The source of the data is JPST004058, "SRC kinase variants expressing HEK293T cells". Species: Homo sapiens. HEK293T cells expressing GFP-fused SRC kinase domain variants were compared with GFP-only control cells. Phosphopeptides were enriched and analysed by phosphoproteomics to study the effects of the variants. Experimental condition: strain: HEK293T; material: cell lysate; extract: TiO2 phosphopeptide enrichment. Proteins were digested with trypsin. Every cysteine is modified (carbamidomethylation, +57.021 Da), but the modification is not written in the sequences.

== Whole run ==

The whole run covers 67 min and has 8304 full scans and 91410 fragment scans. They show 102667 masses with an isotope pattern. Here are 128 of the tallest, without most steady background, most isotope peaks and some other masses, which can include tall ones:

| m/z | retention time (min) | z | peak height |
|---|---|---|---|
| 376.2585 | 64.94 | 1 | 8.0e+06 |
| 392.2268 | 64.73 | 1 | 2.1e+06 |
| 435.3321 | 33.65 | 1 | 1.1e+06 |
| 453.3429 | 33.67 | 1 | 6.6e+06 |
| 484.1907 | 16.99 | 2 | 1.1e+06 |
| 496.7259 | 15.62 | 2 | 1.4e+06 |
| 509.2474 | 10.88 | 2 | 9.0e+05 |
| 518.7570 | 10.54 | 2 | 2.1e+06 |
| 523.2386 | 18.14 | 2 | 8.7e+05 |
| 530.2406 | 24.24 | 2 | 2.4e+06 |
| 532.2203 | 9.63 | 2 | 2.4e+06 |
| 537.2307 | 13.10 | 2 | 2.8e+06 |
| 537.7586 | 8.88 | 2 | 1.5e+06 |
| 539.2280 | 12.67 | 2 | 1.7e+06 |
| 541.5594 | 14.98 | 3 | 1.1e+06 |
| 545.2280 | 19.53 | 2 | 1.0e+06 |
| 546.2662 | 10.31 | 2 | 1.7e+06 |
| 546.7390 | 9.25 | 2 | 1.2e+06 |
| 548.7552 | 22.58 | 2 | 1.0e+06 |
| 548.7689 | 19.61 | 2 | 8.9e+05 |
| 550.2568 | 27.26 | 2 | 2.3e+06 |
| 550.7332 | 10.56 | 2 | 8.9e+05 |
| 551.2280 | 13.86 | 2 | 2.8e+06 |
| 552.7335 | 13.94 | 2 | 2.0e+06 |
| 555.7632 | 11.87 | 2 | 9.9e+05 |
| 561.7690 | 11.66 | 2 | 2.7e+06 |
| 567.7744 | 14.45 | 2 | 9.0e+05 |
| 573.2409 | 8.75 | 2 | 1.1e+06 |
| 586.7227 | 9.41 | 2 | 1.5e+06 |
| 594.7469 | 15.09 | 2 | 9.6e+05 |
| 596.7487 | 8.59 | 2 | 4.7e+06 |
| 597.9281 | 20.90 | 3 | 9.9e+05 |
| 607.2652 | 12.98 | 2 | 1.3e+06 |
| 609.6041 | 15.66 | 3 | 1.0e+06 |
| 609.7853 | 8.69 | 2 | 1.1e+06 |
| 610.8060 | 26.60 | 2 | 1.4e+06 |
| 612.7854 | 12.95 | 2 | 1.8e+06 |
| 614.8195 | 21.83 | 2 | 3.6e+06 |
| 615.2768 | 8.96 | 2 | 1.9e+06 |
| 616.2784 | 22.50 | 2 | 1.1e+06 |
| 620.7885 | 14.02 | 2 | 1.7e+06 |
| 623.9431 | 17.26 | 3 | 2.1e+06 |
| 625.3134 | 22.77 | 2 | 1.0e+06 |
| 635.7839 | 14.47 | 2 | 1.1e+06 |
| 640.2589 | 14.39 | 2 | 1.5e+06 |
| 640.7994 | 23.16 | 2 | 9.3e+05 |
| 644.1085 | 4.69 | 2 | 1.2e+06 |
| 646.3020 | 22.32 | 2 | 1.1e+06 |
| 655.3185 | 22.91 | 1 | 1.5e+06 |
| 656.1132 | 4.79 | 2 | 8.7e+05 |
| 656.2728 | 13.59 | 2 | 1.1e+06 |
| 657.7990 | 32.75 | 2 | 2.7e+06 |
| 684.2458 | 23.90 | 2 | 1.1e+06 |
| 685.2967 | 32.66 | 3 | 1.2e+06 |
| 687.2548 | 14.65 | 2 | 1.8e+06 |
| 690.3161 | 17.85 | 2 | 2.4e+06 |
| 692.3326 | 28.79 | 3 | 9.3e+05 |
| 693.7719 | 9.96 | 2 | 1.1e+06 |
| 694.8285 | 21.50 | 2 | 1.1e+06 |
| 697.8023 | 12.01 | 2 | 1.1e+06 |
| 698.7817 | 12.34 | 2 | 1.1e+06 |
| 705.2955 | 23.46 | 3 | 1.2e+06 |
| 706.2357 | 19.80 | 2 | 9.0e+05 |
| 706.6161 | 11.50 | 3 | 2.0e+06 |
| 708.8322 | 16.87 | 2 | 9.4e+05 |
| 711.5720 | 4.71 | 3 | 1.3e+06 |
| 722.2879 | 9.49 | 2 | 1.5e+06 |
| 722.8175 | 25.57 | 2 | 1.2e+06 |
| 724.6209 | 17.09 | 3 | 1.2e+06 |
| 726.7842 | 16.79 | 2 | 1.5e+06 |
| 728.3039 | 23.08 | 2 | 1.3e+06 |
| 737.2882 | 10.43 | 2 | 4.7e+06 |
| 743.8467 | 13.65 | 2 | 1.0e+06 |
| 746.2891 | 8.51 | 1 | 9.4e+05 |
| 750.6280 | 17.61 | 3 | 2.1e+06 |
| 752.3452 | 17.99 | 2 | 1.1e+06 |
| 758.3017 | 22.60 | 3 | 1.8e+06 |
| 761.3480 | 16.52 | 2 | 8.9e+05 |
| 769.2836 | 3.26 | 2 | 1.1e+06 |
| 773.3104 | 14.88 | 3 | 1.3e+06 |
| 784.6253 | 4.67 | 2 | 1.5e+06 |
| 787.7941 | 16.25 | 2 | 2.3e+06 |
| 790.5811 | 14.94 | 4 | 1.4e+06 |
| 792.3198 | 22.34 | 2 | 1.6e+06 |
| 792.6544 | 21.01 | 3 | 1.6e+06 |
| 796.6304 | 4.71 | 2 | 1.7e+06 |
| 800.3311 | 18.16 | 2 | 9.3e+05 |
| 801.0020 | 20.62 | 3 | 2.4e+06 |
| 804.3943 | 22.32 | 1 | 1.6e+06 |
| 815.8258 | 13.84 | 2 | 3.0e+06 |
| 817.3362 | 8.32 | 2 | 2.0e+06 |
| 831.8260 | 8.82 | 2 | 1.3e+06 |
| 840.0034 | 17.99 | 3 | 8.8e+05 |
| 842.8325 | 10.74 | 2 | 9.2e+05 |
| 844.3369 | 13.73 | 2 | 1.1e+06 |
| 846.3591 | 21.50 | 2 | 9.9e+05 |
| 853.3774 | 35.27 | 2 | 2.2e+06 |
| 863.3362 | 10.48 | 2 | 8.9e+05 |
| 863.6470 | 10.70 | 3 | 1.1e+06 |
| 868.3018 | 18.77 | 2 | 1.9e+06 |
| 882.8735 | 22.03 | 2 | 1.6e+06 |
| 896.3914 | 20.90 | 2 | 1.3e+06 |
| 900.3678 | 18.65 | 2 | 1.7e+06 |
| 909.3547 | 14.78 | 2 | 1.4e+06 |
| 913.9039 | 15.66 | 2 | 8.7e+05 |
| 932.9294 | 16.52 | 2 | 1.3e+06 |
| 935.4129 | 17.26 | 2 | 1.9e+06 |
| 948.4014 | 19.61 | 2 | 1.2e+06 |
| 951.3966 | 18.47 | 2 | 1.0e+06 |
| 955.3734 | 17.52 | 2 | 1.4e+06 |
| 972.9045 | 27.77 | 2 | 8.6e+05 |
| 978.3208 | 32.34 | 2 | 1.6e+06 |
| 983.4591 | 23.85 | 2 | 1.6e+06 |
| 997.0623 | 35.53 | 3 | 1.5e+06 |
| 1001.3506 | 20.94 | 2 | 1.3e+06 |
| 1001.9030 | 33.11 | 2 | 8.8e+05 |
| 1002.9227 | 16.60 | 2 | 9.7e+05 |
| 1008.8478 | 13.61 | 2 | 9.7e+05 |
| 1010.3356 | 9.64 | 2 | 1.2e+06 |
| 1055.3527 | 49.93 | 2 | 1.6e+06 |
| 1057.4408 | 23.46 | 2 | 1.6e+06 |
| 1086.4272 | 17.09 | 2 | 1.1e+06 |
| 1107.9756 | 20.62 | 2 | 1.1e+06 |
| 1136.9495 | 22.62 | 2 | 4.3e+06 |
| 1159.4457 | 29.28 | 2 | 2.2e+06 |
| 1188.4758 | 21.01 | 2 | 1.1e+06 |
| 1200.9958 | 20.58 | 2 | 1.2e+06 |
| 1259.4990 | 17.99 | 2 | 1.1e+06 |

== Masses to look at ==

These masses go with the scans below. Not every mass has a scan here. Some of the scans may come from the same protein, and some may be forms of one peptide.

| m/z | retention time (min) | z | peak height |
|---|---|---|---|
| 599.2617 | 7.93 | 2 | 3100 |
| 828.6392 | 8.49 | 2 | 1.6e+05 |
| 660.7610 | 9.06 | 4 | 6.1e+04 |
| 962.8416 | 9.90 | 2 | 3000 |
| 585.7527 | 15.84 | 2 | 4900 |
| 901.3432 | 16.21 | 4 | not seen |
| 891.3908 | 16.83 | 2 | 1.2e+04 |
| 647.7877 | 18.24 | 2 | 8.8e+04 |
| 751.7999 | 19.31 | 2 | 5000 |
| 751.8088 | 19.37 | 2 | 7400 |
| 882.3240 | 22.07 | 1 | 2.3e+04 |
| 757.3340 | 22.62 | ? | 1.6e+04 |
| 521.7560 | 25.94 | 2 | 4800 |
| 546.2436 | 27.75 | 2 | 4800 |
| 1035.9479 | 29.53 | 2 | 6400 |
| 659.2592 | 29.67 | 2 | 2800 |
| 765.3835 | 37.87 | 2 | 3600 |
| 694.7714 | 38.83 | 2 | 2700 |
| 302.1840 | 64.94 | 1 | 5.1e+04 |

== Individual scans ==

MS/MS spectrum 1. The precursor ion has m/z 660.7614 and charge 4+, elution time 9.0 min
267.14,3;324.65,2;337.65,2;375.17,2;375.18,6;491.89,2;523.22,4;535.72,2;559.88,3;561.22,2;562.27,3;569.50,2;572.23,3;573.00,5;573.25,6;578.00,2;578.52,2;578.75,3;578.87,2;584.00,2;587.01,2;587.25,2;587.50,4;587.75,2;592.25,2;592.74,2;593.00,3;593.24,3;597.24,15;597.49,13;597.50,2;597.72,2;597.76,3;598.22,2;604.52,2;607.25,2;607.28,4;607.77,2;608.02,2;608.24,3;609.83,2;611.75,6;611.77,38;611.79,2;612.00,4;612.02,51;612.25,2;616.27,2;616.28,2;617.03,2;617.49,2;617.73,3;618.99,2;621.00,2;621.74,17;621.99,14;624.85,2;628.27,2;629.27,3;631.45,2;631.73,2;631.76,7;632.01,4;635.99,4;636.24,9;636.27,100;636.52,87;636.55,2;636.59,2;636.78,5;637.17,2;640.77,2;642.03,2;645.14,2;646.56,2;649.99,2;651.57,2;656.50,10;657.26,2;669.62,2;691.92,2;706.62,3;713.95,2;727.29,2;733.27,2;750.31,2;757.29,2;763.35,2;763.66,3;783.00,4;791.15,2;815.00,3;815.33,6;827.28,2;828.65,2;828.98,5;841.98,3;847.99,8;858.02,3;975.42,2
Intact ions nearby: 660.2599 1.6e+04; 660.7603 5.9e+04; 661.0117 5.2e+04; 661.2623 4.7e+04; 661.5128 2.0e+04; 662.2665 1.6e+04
Assignment: VGPGNHGT(+79.97)EGSGGERHS(+79.97)DTDSDRR, 50% / VGPGNHGTEGS(+79.97)GGERHS(+79.97)DTDSDRR, 30% / VGPGNHGT(+79.97)EGS(+79.97)GGERHSDTDSDRR, 5% / another sequence or form, 15%
Positional isomers that this scan does not fully resolve.
Source protein: Translocation protein SEC62 (SEC62, Q99442)
Fragment annotation (top candidate): 267.14 (y4 2+); 324.65 (y5 2+); 375.18 (y6 2+); 523.22 (y13 3+); 562.27 (b6); 621.74 (y22 4+); 621.99 (y22 4+ iso1); 635.99 (y23 4+); 636.24 (y23 4+ iso1); 636.27 (p-H3PO4 4+); 636.52 (p-H3PO4 4+ iso1); 656.50 (p-NH3 4+); 727.29 (y11 2+); 828.65 (y22 3+); 828.98 (y22 3+ iso1); 975.42 (b11-H3PO4)

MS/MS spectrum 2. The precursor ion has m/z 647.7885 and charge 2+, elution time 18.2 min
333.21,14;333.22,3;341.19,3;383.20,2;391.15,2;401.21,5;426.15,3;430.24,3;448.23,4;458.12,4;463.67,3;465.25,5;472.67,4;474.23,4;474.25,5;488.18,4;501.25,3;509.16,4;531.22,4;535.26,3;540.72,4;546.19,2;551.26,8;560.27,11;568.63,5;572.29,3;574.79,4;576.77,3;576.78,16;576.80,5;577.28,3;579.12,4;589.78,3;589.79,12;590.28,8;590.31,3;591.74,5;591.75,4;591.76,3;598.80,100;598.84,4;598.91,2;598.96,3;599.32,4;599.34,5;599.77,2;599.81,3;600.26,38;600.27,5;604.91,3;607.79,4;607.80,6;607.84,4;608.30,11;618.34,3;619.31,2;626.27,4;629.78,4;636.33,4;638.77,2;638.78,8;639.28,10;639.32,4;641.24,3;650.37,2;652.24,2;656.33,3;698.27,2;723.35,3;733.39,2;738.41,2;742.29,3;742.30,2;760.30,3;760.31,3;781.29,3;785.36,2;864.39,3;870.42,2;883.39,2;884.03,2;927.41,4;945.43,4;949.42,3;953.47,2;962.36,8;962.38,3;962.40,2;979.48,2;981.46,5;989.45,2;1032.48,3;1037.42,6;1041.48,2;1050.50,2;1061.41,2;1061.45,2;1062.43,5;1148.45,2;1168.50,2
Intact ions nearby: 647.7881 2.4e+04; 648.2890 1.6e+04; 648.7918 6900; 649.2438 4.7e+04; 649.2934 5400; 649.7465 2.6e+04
Assignment: RTS(+79.97)FSTSDVSK, 85% / RT(+79.97)SFSTSDVSK, 10%
Positional isomers that this scan does not fully resolve.
Source protein: Unconventional myosin-IXb (MYO9B, Q13459)
Fragment annotation (top candidate): 333.21 (y3); 391.15 (int(STSD)); 448.23 (y4); 472.67 (b8-H2O 2+); 474.25 (b4-H3PO4); 531.22 (b9 2+); 535.26 (y5); 598.80 (p-H3PO4 2+); 636.33 (y6); 638.78 (p-H2O 2+); 639.28 (p-NH3 2+); 641.24 (b5-H2O); 723.35 (y7); 742.29 (b6-H2O); 760.30 (b6); 864.39 (b8-H3PO4); 870.42 (y8); 962.36 (b8); 1037.42 (y9); 1050.50 (b10-H3PO4); 1061.41 (b9); 1148.45 (b10)

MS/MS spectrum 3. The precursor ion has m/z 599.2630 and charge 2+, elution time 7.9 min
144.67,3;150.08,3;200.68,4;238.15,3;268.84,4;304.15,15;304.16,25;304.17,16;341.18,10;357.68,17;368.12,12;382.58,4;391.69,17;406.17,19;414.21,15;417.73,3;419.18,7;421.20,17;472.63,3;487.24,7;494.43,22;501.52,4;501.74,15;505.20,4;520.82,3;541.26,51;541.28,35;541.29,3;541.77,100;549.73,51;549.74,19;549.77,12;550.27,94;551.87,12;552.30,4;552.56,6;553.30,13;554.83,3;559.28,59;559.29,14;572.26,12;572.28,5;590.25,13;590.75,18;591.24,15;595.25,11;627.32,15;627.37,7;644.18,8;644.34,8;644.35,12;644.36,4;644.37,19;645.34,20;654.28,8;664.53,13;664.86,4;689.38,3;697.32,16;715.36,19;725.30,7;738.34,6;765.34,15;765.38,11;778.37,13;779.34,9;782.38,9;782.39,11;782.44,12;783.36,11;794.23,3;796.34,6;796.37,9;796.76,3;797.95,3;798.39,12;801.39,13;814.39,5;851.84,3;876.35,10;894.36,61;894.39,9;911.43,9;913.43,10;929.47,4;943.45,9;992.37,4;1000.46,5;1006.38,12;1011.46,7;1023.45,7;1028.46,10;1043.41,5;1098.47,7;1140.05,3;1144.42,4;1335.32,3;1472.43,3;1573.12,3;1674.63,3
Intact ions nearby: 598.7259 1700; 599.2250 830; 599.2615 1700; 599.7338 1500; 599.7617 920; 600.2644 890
Assignment: VAES(+79.97)SPKDER, 40% / VAESS(+79.97)PKDER, 35% / another sequence or form, 25%
Positional isomers that this scan does not fully resolve.
Source protein: Serine/threonine-protein kinase WNK3 (WNK3, Q9BYP7), if the peptide is right
Fragment annotation (top candidate): 304.16 (y2); 341.18 (b7-H3PO4 2+); 505.20 (y8-H2O 2+); 549.73 (y9 2+); 550.27 (p-H3PO4 2+); 590.25 (p-H2O 2+); 590.75 (p-NH3 2+); 644.34 (y5); 779.34 (b7); 876.35 (b8-H2O); 894.36 (b8); 1000.46 (y9-H3PO4); 1006.38 (b9-NH3)

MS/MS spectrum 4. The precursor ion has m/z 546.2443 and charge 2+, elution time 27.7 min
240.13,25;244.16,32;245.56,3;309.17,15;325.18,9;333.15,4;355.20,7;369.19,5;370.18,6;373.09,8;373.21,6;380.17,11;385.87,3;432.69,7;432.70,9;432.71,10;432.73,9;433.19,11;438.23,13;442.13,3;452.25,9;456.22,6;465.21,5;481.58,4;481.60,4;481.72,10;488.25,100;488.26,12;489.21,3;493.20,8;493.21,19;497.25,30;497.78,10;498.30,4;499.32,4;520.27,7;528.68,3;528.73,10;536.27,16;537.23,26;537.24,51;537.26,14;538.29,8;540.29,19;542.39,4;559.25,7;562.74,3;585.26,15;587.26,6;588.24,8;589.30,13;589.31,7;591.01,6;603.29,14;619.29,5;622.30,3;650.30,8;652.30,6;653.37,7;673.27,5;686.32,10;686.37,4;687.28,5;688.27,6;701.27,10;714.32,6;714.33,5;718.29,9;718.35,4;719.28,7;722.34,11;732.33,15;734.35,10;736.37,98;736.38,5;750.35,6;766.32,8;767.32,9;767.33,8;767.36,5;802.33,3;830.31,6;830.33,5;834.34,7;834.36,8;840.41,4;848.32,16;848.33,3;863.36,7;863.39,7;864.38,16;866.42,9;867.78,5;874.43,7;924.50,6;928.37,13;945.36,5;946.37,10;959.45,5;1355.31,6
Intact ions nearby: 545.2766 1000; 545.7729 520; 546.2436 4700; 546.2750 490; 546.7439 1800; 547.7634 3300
Assignment: EKFS(+79.97)FEPK, 99%
Source protein: Ribosomal protein S6 kinase beta-1 (RPS6KB1, P23443)
Fragment annotation: 240.13 (b2-H2O); 244.16 (y2); 355.20 (y3-H2O); 373.21 (y3); 432.73 (y7-H3PO4 2+); 481.72 (y7 2+); 497.25 (p-H3PO4 2+); 520.27 (y4); 537.24 (p-H2O 2+); 589.30 (y5-H3PO4); 687.28 (y5); 701.27 (b5-H2O); 719.28 (b5); 736.37 (y6-H3PO4); 750.35 (b6-H3PO4); 830.31 (b6-H2O); 834.34 (y6); 848.32 (b6); 945.36 (b7)

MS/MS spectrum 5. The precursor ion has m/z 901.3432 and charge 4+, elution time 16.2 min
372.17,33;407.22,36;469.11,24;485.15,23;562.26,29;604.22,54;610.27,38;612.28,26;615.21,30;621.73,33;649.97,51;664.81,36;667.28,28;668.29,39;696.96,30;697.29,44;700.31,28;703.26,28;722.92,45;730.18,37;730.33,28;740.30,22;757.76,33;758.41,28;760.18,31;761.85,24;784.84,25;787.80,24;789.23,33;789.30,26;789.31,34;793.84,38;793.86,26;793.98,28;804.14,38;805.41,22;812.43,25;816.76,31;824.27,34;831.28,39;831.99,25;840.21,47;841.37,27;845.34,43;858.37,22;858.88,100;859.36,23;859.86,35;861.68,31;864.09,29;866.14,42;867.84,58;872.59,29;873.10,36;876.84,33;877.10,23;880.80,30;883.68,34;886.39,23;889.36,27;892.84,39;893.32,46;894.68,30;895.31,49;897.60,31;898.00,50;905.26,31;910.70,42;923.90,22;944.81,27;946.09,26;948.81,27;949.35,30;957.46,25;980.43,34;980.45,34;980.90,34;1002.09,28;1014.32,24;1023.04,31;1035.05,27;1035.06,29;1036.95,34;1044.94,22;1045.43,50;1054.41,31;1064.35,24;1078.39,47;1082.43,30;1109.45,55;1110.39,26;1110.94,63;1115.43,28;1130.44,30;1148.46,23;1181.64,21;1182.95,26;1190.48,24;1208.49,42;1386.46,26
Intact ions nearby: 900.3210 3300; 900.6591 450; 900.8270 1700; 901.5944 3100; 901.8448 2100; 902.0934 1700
Assignment: EELEQQT(+79.97)DGDCEEDEEEENDGETPKSSHEK, 90%
Source protein: Translocation protein SEC62 (SEC62, Q99442)
Fragment annotation: 372.17 (b3); 664.81 (y12 2+); 696.96 (y18 3+); 740.30 (b6-NH3); 784.84 (y14-H2O 2+); 793.86 (y14 2+); 812.43 (y7); 858.37 (y15 2+); 876.84 (p-H3PO4 4+); 877.10 (p-H3PO4 4+ iso1); 949.35 (y24 3+); 1044.94 (y18 2+); 1045.43 (y18 2+ iso1); 1109.45 (y19 2+); 1110.39 (b9); 1115.43 (y28 3+)

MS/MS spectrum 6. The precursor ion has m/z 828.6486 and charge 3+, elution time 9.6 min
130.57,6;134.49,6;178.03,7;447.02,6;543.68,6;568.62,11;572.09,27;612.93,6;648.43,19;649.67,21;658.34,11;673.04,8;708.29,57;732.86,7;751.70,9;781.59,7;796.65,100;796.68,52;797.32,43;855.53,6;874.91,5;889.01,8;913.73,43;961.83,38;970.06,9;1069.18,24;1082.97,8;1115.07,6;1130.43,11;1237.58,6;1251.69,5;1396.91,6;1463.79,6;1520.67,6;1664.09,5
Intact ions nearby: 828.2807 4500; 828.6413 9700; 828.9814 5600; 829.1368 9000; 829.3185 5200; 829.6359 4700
Assignment: VGPGNHGTEGSGGERHS(+79.97)DTDS(+79.97)DR, 10% / VGPGNHGTEGS(+79.97)GGERHSDTDS(+79.97)DR, 10% / VGPGNHGT(+79.97)EGS(+79.97)GGERHSDTDSDR, 5% / VGPGNHGTEGS(+79.97)GGERHS(+79.97)DTDSDR, 5% / another sequence or form, 70%
Positional isomers that this scan does not fully resolve.
Source protein: Translocation protein SEC62 (SEC62, Q99442), if the peptide is right
Fragment annotation (top candidate): 961.83 (y17 2+)

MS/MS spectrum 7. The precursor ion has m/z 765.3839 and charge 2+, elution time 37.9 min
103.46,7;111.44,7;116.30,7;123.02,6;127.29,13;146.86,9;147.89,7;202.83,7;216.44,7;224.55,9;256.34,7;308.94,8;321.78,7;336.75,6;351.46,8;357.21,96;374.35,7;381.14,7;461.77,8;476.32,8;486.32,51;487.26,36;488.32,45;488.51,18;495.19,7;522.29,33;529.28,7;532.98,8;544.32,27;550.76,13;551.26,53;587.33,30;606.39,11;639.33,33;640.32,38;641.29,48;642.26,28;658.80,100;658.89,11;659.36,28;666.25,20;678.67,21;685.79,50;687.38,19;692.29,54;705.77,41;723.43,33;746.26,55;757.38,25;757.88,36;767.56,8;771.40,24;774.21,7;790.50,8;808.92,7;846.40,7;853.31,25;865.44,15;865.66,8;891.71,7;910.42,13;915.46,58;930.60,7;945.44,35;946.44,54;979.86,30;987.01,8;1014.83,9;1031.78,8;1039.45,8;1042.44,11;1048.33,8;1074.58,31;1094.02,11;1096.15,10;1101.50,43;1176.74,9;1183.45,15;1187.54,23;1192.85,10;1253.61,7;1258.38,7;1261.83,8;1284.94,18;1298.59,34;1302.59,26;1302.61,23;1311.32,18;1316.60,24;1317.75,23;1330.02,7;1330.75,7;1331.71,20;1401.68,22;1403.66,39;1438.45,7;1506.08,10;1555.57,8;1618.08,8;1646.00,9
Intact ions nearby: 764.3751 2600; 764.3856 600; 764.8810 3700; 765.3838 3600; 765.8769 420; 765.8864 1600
Assignment: KVEEVVY(+79.97)DLSIR, 90%
Source protein: Translin (TSN, Q15631)
Fragment annotation: 357.21 (b3); 488.32 (y4); 945.44 (y7); 1042.44 (b8); 1302.59 (y10)

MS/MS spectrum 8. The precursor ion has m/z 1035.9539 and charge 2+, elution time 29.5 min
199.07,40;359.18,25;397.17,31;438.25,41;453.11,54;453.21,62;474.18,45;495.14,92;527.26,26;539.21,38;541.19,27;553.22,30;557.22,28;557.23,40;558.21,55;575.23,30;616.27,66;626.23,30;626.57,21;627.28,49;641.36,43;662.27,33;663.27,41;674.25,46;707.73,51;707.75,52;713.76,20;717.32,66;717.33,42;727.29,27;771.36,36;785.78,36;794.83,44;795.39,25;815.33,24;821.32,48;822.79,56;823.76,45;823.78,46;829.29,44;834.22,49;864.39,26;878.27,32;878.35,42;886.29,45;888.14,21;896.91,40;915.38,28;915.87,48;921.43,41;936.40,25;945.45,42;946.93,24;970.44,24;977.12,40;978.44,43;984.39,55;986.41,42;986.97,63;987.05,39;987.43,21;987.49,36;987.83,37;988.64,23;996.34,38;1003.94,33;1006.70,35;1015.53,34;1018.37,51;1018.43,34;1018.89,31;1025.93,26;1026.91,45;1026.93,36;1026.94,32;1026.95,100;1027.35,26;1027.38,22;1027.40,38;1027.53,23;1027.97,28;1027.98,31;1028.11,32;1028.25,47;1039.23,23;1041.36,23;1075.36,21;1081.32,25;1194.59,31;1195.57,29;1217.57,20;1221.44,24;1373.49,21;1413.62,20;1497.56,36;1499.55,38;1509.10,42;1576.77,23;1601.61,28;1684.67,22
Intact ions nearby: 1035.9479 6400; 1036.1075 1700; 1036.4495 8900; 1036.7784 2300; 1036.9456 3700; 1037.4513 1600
Assignment: T(+79.97)PTDPGLDSALEPSGDPHGK, 90%
Source protein: Calmodulin-regulated spectrin-associated protein 1 (CAMSAP1, Q5T5Y3)
Fragment annotation: 397.17 (b4-H3PO4); 438.25 (y4); 495.14 (b4); 896.91 (y18 2+); 945.45 (y19 2+); 986.97 (p-H3PO4 2+); 1026.95 (p-H2O 2+); 1194.59 (y12); 1576.77 (y16)

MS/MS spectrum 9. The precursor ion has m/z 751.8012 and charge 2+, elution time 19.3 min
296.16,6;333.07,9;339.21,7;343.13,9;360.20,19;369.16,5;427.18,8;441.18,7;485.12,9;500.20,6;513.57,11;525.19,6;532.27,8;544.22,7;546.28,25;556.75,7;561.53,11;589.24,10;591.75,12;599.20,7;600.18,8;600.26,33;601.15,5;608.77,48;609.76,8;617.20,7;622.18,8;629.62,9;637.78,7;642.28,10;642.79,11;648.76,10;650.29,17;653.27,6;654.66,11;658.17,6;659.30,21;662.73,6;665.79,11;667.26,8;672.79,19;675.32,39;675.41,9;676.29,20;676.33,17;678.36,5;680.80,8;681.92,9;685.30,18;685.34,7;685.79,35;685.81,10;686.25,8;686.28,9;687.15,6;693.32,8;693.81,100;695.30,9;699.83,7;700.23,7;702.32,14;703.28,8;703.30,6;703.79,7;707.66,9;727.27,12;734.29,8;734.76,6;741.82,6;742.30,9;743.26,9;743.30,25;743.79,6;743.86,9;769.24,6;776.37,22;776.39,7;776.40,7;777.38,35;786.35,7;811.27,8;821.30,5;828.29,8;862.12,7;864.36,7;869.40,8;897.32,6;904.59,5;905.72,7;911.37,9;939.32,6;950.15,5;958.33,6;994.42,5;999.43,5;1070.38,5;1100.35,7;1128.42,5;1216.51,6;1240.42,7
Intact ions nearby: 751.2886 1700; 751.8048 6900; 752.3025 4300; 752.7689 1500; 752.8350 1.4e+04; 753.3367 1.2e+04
Assignment: STS(+79.97)ENQTEWNAR, 90%
Source protein: Centrosomal P4.1-associated protein (CPAP, Q9HC77)
Fragment annotation: 360.20 (y3); 485.12 (b4); 546.28 (y4); 608.77 (y10-H3PO4 2+); 648.76 (y10-H2O 2+); 659.30 (y11-H3PO4 2+); 675.32 (y5); 743.30 (p-NH3 2+); 776.37 (y6); 828.29 (b7); 939.32 (b8-H2O); 1216.51 (y10-H3PO4); 1240.42 (b10-NH3)

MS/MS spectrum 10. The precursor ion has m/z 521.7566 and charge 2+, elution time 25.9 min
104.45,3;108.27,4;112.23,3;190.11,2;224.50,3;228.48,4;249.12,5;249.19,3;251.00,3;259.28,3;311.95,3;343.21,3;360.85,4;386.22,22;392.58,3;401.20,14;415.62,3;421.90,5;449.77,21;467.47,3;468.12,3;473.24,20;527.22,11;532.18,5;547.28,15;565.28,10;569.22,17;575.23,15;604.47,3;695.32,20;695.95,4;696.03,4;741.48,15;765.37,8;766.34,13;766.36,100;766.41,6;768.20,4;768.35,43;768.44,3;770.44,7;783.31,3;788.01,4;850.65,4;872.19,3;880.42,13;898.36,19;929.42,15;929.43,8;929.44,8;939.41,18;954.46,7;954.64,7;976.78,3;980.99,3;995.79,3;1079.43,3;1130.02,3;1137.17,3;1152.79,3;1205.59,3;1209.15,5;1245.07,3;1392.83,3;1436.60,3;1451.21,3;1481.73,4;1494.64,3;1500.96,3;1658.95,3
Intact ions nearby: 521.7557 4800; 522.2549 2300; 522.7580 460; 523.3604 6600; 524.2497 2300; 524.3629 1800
Assignment: LYAMQTGMK, 55% / another sequence or form, 45%
Source protein: Vacuolar protein sorting-associated protein VTA1 homolog (VTA1, Q9NP79), if the peptide is right
Fragment annotation: 695.32 (y6); 765.37 (b7); 766.36 (y7); 929.42 (y8)

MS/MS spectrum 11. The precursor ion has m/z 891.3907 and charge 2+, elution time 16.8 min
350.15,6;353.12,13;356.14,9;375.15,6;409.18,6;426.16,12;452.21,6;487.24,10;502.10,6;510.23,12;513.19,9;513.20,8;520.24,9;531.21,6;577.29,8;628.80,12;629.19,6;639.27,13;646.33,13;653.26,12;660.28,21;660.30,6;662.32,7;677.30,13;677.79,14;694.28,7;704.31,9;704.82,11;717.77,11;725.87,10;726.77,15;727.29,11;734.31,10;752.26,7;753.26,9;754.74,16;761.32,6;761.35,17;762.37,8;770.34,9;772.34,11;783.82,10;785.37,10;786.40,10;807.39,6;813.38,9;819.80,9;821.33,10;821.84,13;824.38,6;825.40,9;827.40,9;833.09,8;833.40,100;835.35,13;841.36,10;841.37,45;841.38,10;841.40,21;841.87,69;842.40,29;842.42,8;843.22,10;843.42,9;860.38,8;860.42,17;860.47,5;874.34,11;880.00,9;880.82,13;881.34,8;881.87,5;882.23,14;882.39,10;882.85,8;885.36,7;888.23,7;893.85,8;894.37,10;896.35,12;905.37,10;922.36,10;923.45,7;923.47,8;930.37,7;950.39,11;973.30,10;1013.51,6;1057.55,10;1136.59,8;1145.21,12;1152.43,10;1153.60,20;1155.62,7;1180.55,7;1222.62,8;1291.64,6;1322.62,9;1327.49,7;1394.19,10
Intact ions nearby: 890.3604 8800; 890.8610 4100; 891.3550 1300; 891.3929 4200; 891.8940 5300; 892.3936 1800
Assignment: SEASSS(+79.97)PPVVTSSSHSR, 75% / SEASS(+79.97)SPPVVTSSSHSR, 15%
Positional isomers that this scan does not fully resolve.
Source protein: Transcription factor SOX-2 (SOX2, P48431)
Fragment annotation (top candidate): 375.15 (b4); 531.21 (b6-H3PO4); 577.29 (y11 2+); 660.30 (y6); 704.31 (y13 2+); 761.35 (y7); 824.38 (b9-H3PO4); 842.40 (p-H3PO4 2+); 860.42 (y8); 882.39 (p-H2O 2+); 922.36 (b9); 923.45 (b10-H3PO4); 1153.60 (y11); 1222.62 (y12-H3PO4)

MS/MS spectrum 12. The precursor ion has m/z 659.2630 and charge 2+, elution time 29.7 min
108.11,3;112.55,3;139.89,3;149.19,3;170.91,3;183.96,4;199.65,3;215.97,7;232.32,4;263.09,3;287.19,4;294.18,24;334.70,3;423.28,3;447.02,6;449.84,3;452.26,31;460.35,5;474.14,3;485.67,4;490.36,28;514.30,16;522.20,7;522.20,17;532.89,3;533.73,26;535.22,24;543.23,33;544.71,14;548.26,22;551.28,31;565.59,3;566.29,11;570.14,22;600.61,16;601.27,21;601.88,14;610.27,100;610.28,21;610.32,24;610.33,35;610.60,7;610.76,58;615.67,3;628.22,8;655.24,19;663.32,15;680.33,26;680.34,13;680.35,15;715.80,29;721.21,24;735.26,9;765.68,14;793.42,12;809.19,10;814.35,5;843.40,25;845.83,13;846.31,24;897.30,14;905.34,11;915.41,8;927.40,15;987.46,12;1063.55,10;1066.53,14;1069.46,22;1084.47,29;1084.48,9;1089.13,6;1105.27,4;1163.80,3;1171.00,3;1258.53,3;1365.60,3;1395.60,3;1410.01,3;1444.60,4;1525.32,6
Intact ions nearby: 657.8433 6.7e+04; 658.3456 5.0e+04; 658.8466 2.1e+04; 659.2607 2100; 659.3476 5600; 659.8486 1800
Assignment: YS(+79.97)GSYNDYLR, 80% / Y(+79.97)SGSYNDYLR, 5%
Positional isomers that this scan does not fully resolve.
Source protein: RNA-binding protein 14 (RBM14, Q96PK6)
Fragment annotation (top candidate): 566.29 (y4); 610.27 (p-H3PO4 2+); 663.32 (y5-NH3); 680.34 (y5); 843.40 (y6); 987.46 (y8)

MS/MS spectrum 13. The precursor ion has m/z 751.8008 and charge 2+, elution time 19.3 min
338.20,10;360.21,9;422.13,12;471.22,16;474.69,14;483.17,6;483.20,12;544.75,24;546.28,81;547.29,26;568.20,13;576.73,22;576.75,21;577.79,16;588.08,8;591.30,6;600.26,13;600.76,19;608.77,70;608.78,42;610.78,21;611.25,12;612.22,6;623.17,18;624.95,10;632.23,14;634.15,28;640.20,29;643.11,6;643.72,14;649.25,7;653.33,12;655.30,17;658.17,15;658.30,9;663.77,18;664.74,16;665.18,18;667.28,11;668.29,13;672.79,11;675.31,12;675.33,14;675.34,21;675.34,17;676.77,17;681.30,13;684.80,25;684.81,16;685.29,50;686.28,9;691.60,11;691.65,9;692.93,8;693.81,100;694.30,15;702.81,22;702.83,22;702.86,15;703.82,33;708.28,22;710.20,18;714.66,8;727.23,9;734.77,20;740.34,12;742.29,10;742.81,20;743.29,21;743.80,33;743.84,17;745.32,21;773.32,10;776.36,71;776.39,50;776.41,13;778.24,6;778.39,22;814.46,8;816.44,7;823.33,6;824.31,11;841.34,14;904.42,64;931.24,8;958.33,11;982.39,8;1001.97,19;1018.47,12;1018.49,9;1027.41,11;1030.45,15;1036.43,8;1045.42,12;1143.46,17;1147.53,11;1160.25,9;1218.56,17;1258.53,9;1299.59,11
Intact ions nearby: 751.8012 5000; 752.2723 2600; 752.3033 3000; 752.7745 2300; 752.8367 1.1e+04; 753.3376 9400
Same precursor as scan 9 and at about the same time. Recurring here: that scan's y4, y5 and y6.
Assignment: STS(+79.97)ENQTEWNAR, 55% / S(+79.97)TSENQTEWNAR, 30% / ST(+79.97)SENQTEWNAR, 10%
Positional isomers that this scan does not fully resolve.
Source protein: Centrosomal P4.1-associated protein (CPAP, Q9HC77)
Fragment annotation (top candidate): 546.28 (y4); 608.77 (y10-H3PO4 2+); 649.25 (y10-NH3 2+); 658.30 (y5-NH3); 675.33 (y5); 702.81 (p-H3PO4 2+); 708.28 (y11 2+); 710.20 (b6-NH3); 727.23 (b6); 743.29 (p-NH3 2+); 776.36 (y6); 904.42 (y7); 1018.47 (y8); 1045.42 (b9-H3PO4); 1147.53 (y9)

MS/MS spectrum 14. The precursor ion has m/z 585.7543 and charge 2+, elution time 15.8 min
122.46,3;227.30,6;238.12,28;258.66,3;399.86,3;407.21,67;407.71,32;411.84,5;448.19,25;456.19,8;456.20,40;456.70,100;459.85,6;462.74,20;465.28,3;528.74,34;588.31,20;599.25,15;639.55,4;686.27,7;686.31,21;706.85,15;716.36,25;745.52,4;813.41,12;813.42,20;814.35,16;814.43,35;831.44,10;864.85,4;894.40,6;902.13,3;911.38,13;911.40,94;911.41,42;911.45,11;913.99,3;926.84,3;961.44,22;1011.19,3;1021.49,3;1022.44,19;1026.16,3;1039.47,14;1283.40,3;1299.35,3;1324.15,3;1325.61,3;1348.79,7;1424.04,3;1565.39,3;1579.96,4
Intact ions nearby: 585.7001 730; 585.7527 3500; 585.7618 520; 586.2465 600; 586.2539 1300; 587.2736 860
Assignment: MQPQSSGS(+79.97)LR, 60% / MQPQSS(+79.97)GSLR, 35%
Positional isomers that this scan does not fully resolve.
Source protein: Bridge-like lipid transfer protein family member 1 (BLTP1, Q2LD37)
Fragment annotation (top candidate): 407.21 (y8-H3PO4 2+); 456.20 (y8 2+); 588.31 (y6-H3PO4); 599.25 (y5); 686.27 (y6); 716.36 (y7-H3PO4); 813.42 (y8-H3PO4); 814.35 (y7); 911.40 (y8); 1022.44 (y9-NH3); 1039.47 (y9)

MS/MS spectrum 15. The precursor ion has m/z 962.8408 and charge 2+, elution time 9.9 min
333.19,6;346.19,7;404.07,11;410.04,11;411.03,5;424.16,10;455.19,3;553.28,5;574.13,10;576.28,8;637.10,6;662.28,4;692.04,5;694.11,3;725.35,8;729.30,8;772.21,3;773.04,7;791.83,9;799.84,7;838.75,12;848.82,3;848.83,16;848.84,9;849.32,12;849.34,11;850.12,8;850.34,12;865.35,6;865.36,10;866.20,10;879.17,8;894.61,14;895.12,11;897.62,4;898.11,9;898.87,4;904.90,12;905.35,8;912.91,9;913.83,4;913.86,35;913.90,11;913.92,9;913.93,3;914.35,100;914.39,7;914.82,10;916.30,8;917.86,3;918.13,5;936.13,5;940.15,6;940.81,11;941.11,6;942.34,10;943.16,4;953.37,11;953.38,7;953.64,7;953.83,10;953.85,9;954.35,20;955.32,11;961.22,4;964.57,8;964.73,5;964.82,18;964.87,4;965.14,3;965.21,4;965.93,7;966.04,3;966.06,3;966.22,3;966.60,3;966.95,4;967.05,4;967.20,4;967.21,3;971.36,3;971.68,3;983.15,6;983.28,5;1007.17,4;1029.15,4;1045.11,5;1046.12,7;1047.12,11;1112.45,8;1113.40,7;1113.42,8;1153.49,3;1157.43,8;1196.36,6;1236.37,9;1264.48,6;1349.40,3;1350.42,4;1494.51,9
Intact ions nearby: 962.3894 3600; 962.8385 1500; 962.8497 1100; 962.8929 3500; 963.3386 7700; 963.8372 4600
Assignment: GDRGEVDS(+79.97)NGS(+79.97)DGGEASR, 60% / another sequence or form, 40%
Source protein: Lysine-specific demethylase 3B (KDM3B, Q7LBC6), if the peptide is right
Fragment annotation: 333.19 (y3); 576.28 (y6); 729.30 (b7); 913.86 (p-H3PO4 2+); 953.83 (p-H2O 2+); 1196.36 (y11); 1349.40 (b12); 1350.42 (b12 iso1); 1494.51 (b15-H3PO4)

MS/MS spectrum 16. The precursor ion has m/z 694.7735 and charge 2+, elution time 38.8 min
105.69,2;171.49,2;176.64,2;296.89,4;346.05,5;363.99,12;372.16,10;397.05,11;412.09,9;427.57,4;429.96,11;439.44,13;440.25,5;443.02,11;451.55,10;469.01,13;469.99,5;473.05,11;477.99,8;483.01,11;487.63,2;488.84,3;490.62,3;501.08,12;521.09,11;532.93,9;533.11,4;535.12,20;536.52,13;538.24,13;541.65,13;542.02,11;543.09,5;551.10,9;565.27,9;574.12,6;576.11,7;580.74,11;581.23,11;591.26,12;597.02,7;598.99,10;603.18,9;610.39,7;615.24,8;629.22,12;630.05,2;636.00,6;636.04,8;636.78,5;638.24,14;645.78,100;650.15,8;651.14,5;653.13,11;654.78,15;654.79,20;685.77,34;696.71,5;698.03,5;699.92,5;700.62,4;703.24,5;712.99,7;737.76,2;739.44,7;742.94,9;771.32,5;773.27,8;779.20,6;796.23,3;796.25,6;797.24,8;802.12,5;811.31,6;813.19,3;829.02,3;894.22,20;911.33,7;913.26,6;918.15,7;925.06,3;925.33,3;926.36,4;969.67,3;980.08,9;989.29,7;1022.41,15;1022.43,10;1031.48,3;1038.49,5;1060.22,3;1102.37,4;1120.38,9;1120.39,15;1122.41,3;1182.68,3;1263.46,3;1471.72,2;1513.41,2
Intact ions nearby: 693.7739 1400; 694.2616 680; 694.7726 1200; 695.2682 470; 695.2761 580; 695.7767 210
Assignment: HDDS(+79.97)DEDLLHI, 98%
Source protein: Cation-independent mannose-6-phosphate receptor (IGF2R, P11717)
Fragment annotation: 535.12 (b4); 629.22 (b10 2+); 645.78 (p-H3PO4 2+); 650.15 (b5); 685.77 (p-H2O 2+); 779.20 (b6); 796.23 (b7-H3PO4); 894.22 (b7); 989.29 (b8-H2O); 1022.41 (b9-H3PO4); 1038.49 (y9-H3PO4); 1102.37 (b9-H2O); 1120.38 (b9)

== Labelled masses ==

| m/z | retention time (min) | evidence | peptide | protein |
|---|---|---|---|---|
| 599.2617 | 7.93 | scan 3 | VAES(+79.97)SPKDER (only a guess) | WNK3, if the peptide is right |
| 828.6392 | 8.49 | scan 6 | VGPGNHGTEGSGGERHS(+79.97)DTDS(+79.97)DR (only a guess) | SEC62, if the peptide is right |
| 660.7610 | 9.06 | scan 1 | VGPGNHGT(+79.97)EGSGGERHS(+79.97)DTDSDRR (site uncertain) | SEC62 |
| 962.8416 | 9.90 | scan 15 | GDRGEVDS(+79.97)NGS(+79.97)DGGEASR (uncertain) | KDM3B, if the peptide is right |
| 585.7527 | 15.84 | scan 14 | MQPQSSGS(+79.97)LR (site uncertain) | BLTP1 |
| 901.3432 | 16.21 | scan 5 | EELEQQT(+79.97)DGDCEEDEEEENDGETPKSSHEK | SEC62 |
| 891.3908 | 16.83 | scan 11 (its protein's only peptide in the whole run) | SEASSS(+79.97)PPVVTSSSHSR (site uncertain) | SOX2 (rests on one peptide) |
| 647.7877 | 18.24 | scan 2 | RTS(+79.97)FSTSDVSK (site uncertain) | MYO9B |
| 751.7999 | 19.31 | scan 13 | STS(+79.97)ENQTEWNAR (site uncertain) | CPAP |
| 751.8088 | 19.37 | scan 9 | STS(+79.97)ENQTEWNAR | CPAP |
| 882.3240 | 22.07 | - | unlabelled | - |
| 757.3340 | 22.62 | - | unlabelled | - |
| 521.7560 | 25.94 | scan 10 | LYAMQTGMK (uncertain) | VTA1, if the peptide is right |
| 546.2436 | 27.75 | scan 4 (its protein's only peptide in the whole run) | EKFS(+79.97)FEPK | RPS6KB1 (rests on one peptide) |
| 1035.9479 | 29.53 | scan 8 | T(+79.97)PTDPGLDSALEPSGDPHGK | CAMSAP1 |
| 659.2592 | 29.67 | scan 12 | YS(+79.97)GSYNDYLR (site uncertain) | RBM14 |
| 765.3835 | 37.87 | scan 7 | KVEEVVY(+79.97)DLSIR | TSN |
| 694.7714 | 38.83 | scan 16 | HDDS(+79.97)DEDLLHI | IGF2R |
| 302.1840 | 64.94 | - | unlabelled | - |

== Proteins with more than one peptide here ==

- Scans 1 and 5: 2 peptides of Translocation protein SEC62 (SEC62, Q99442). These scans cover residues 325-348 and 369-398 of its 399 residues. Scan 6 may belong here too.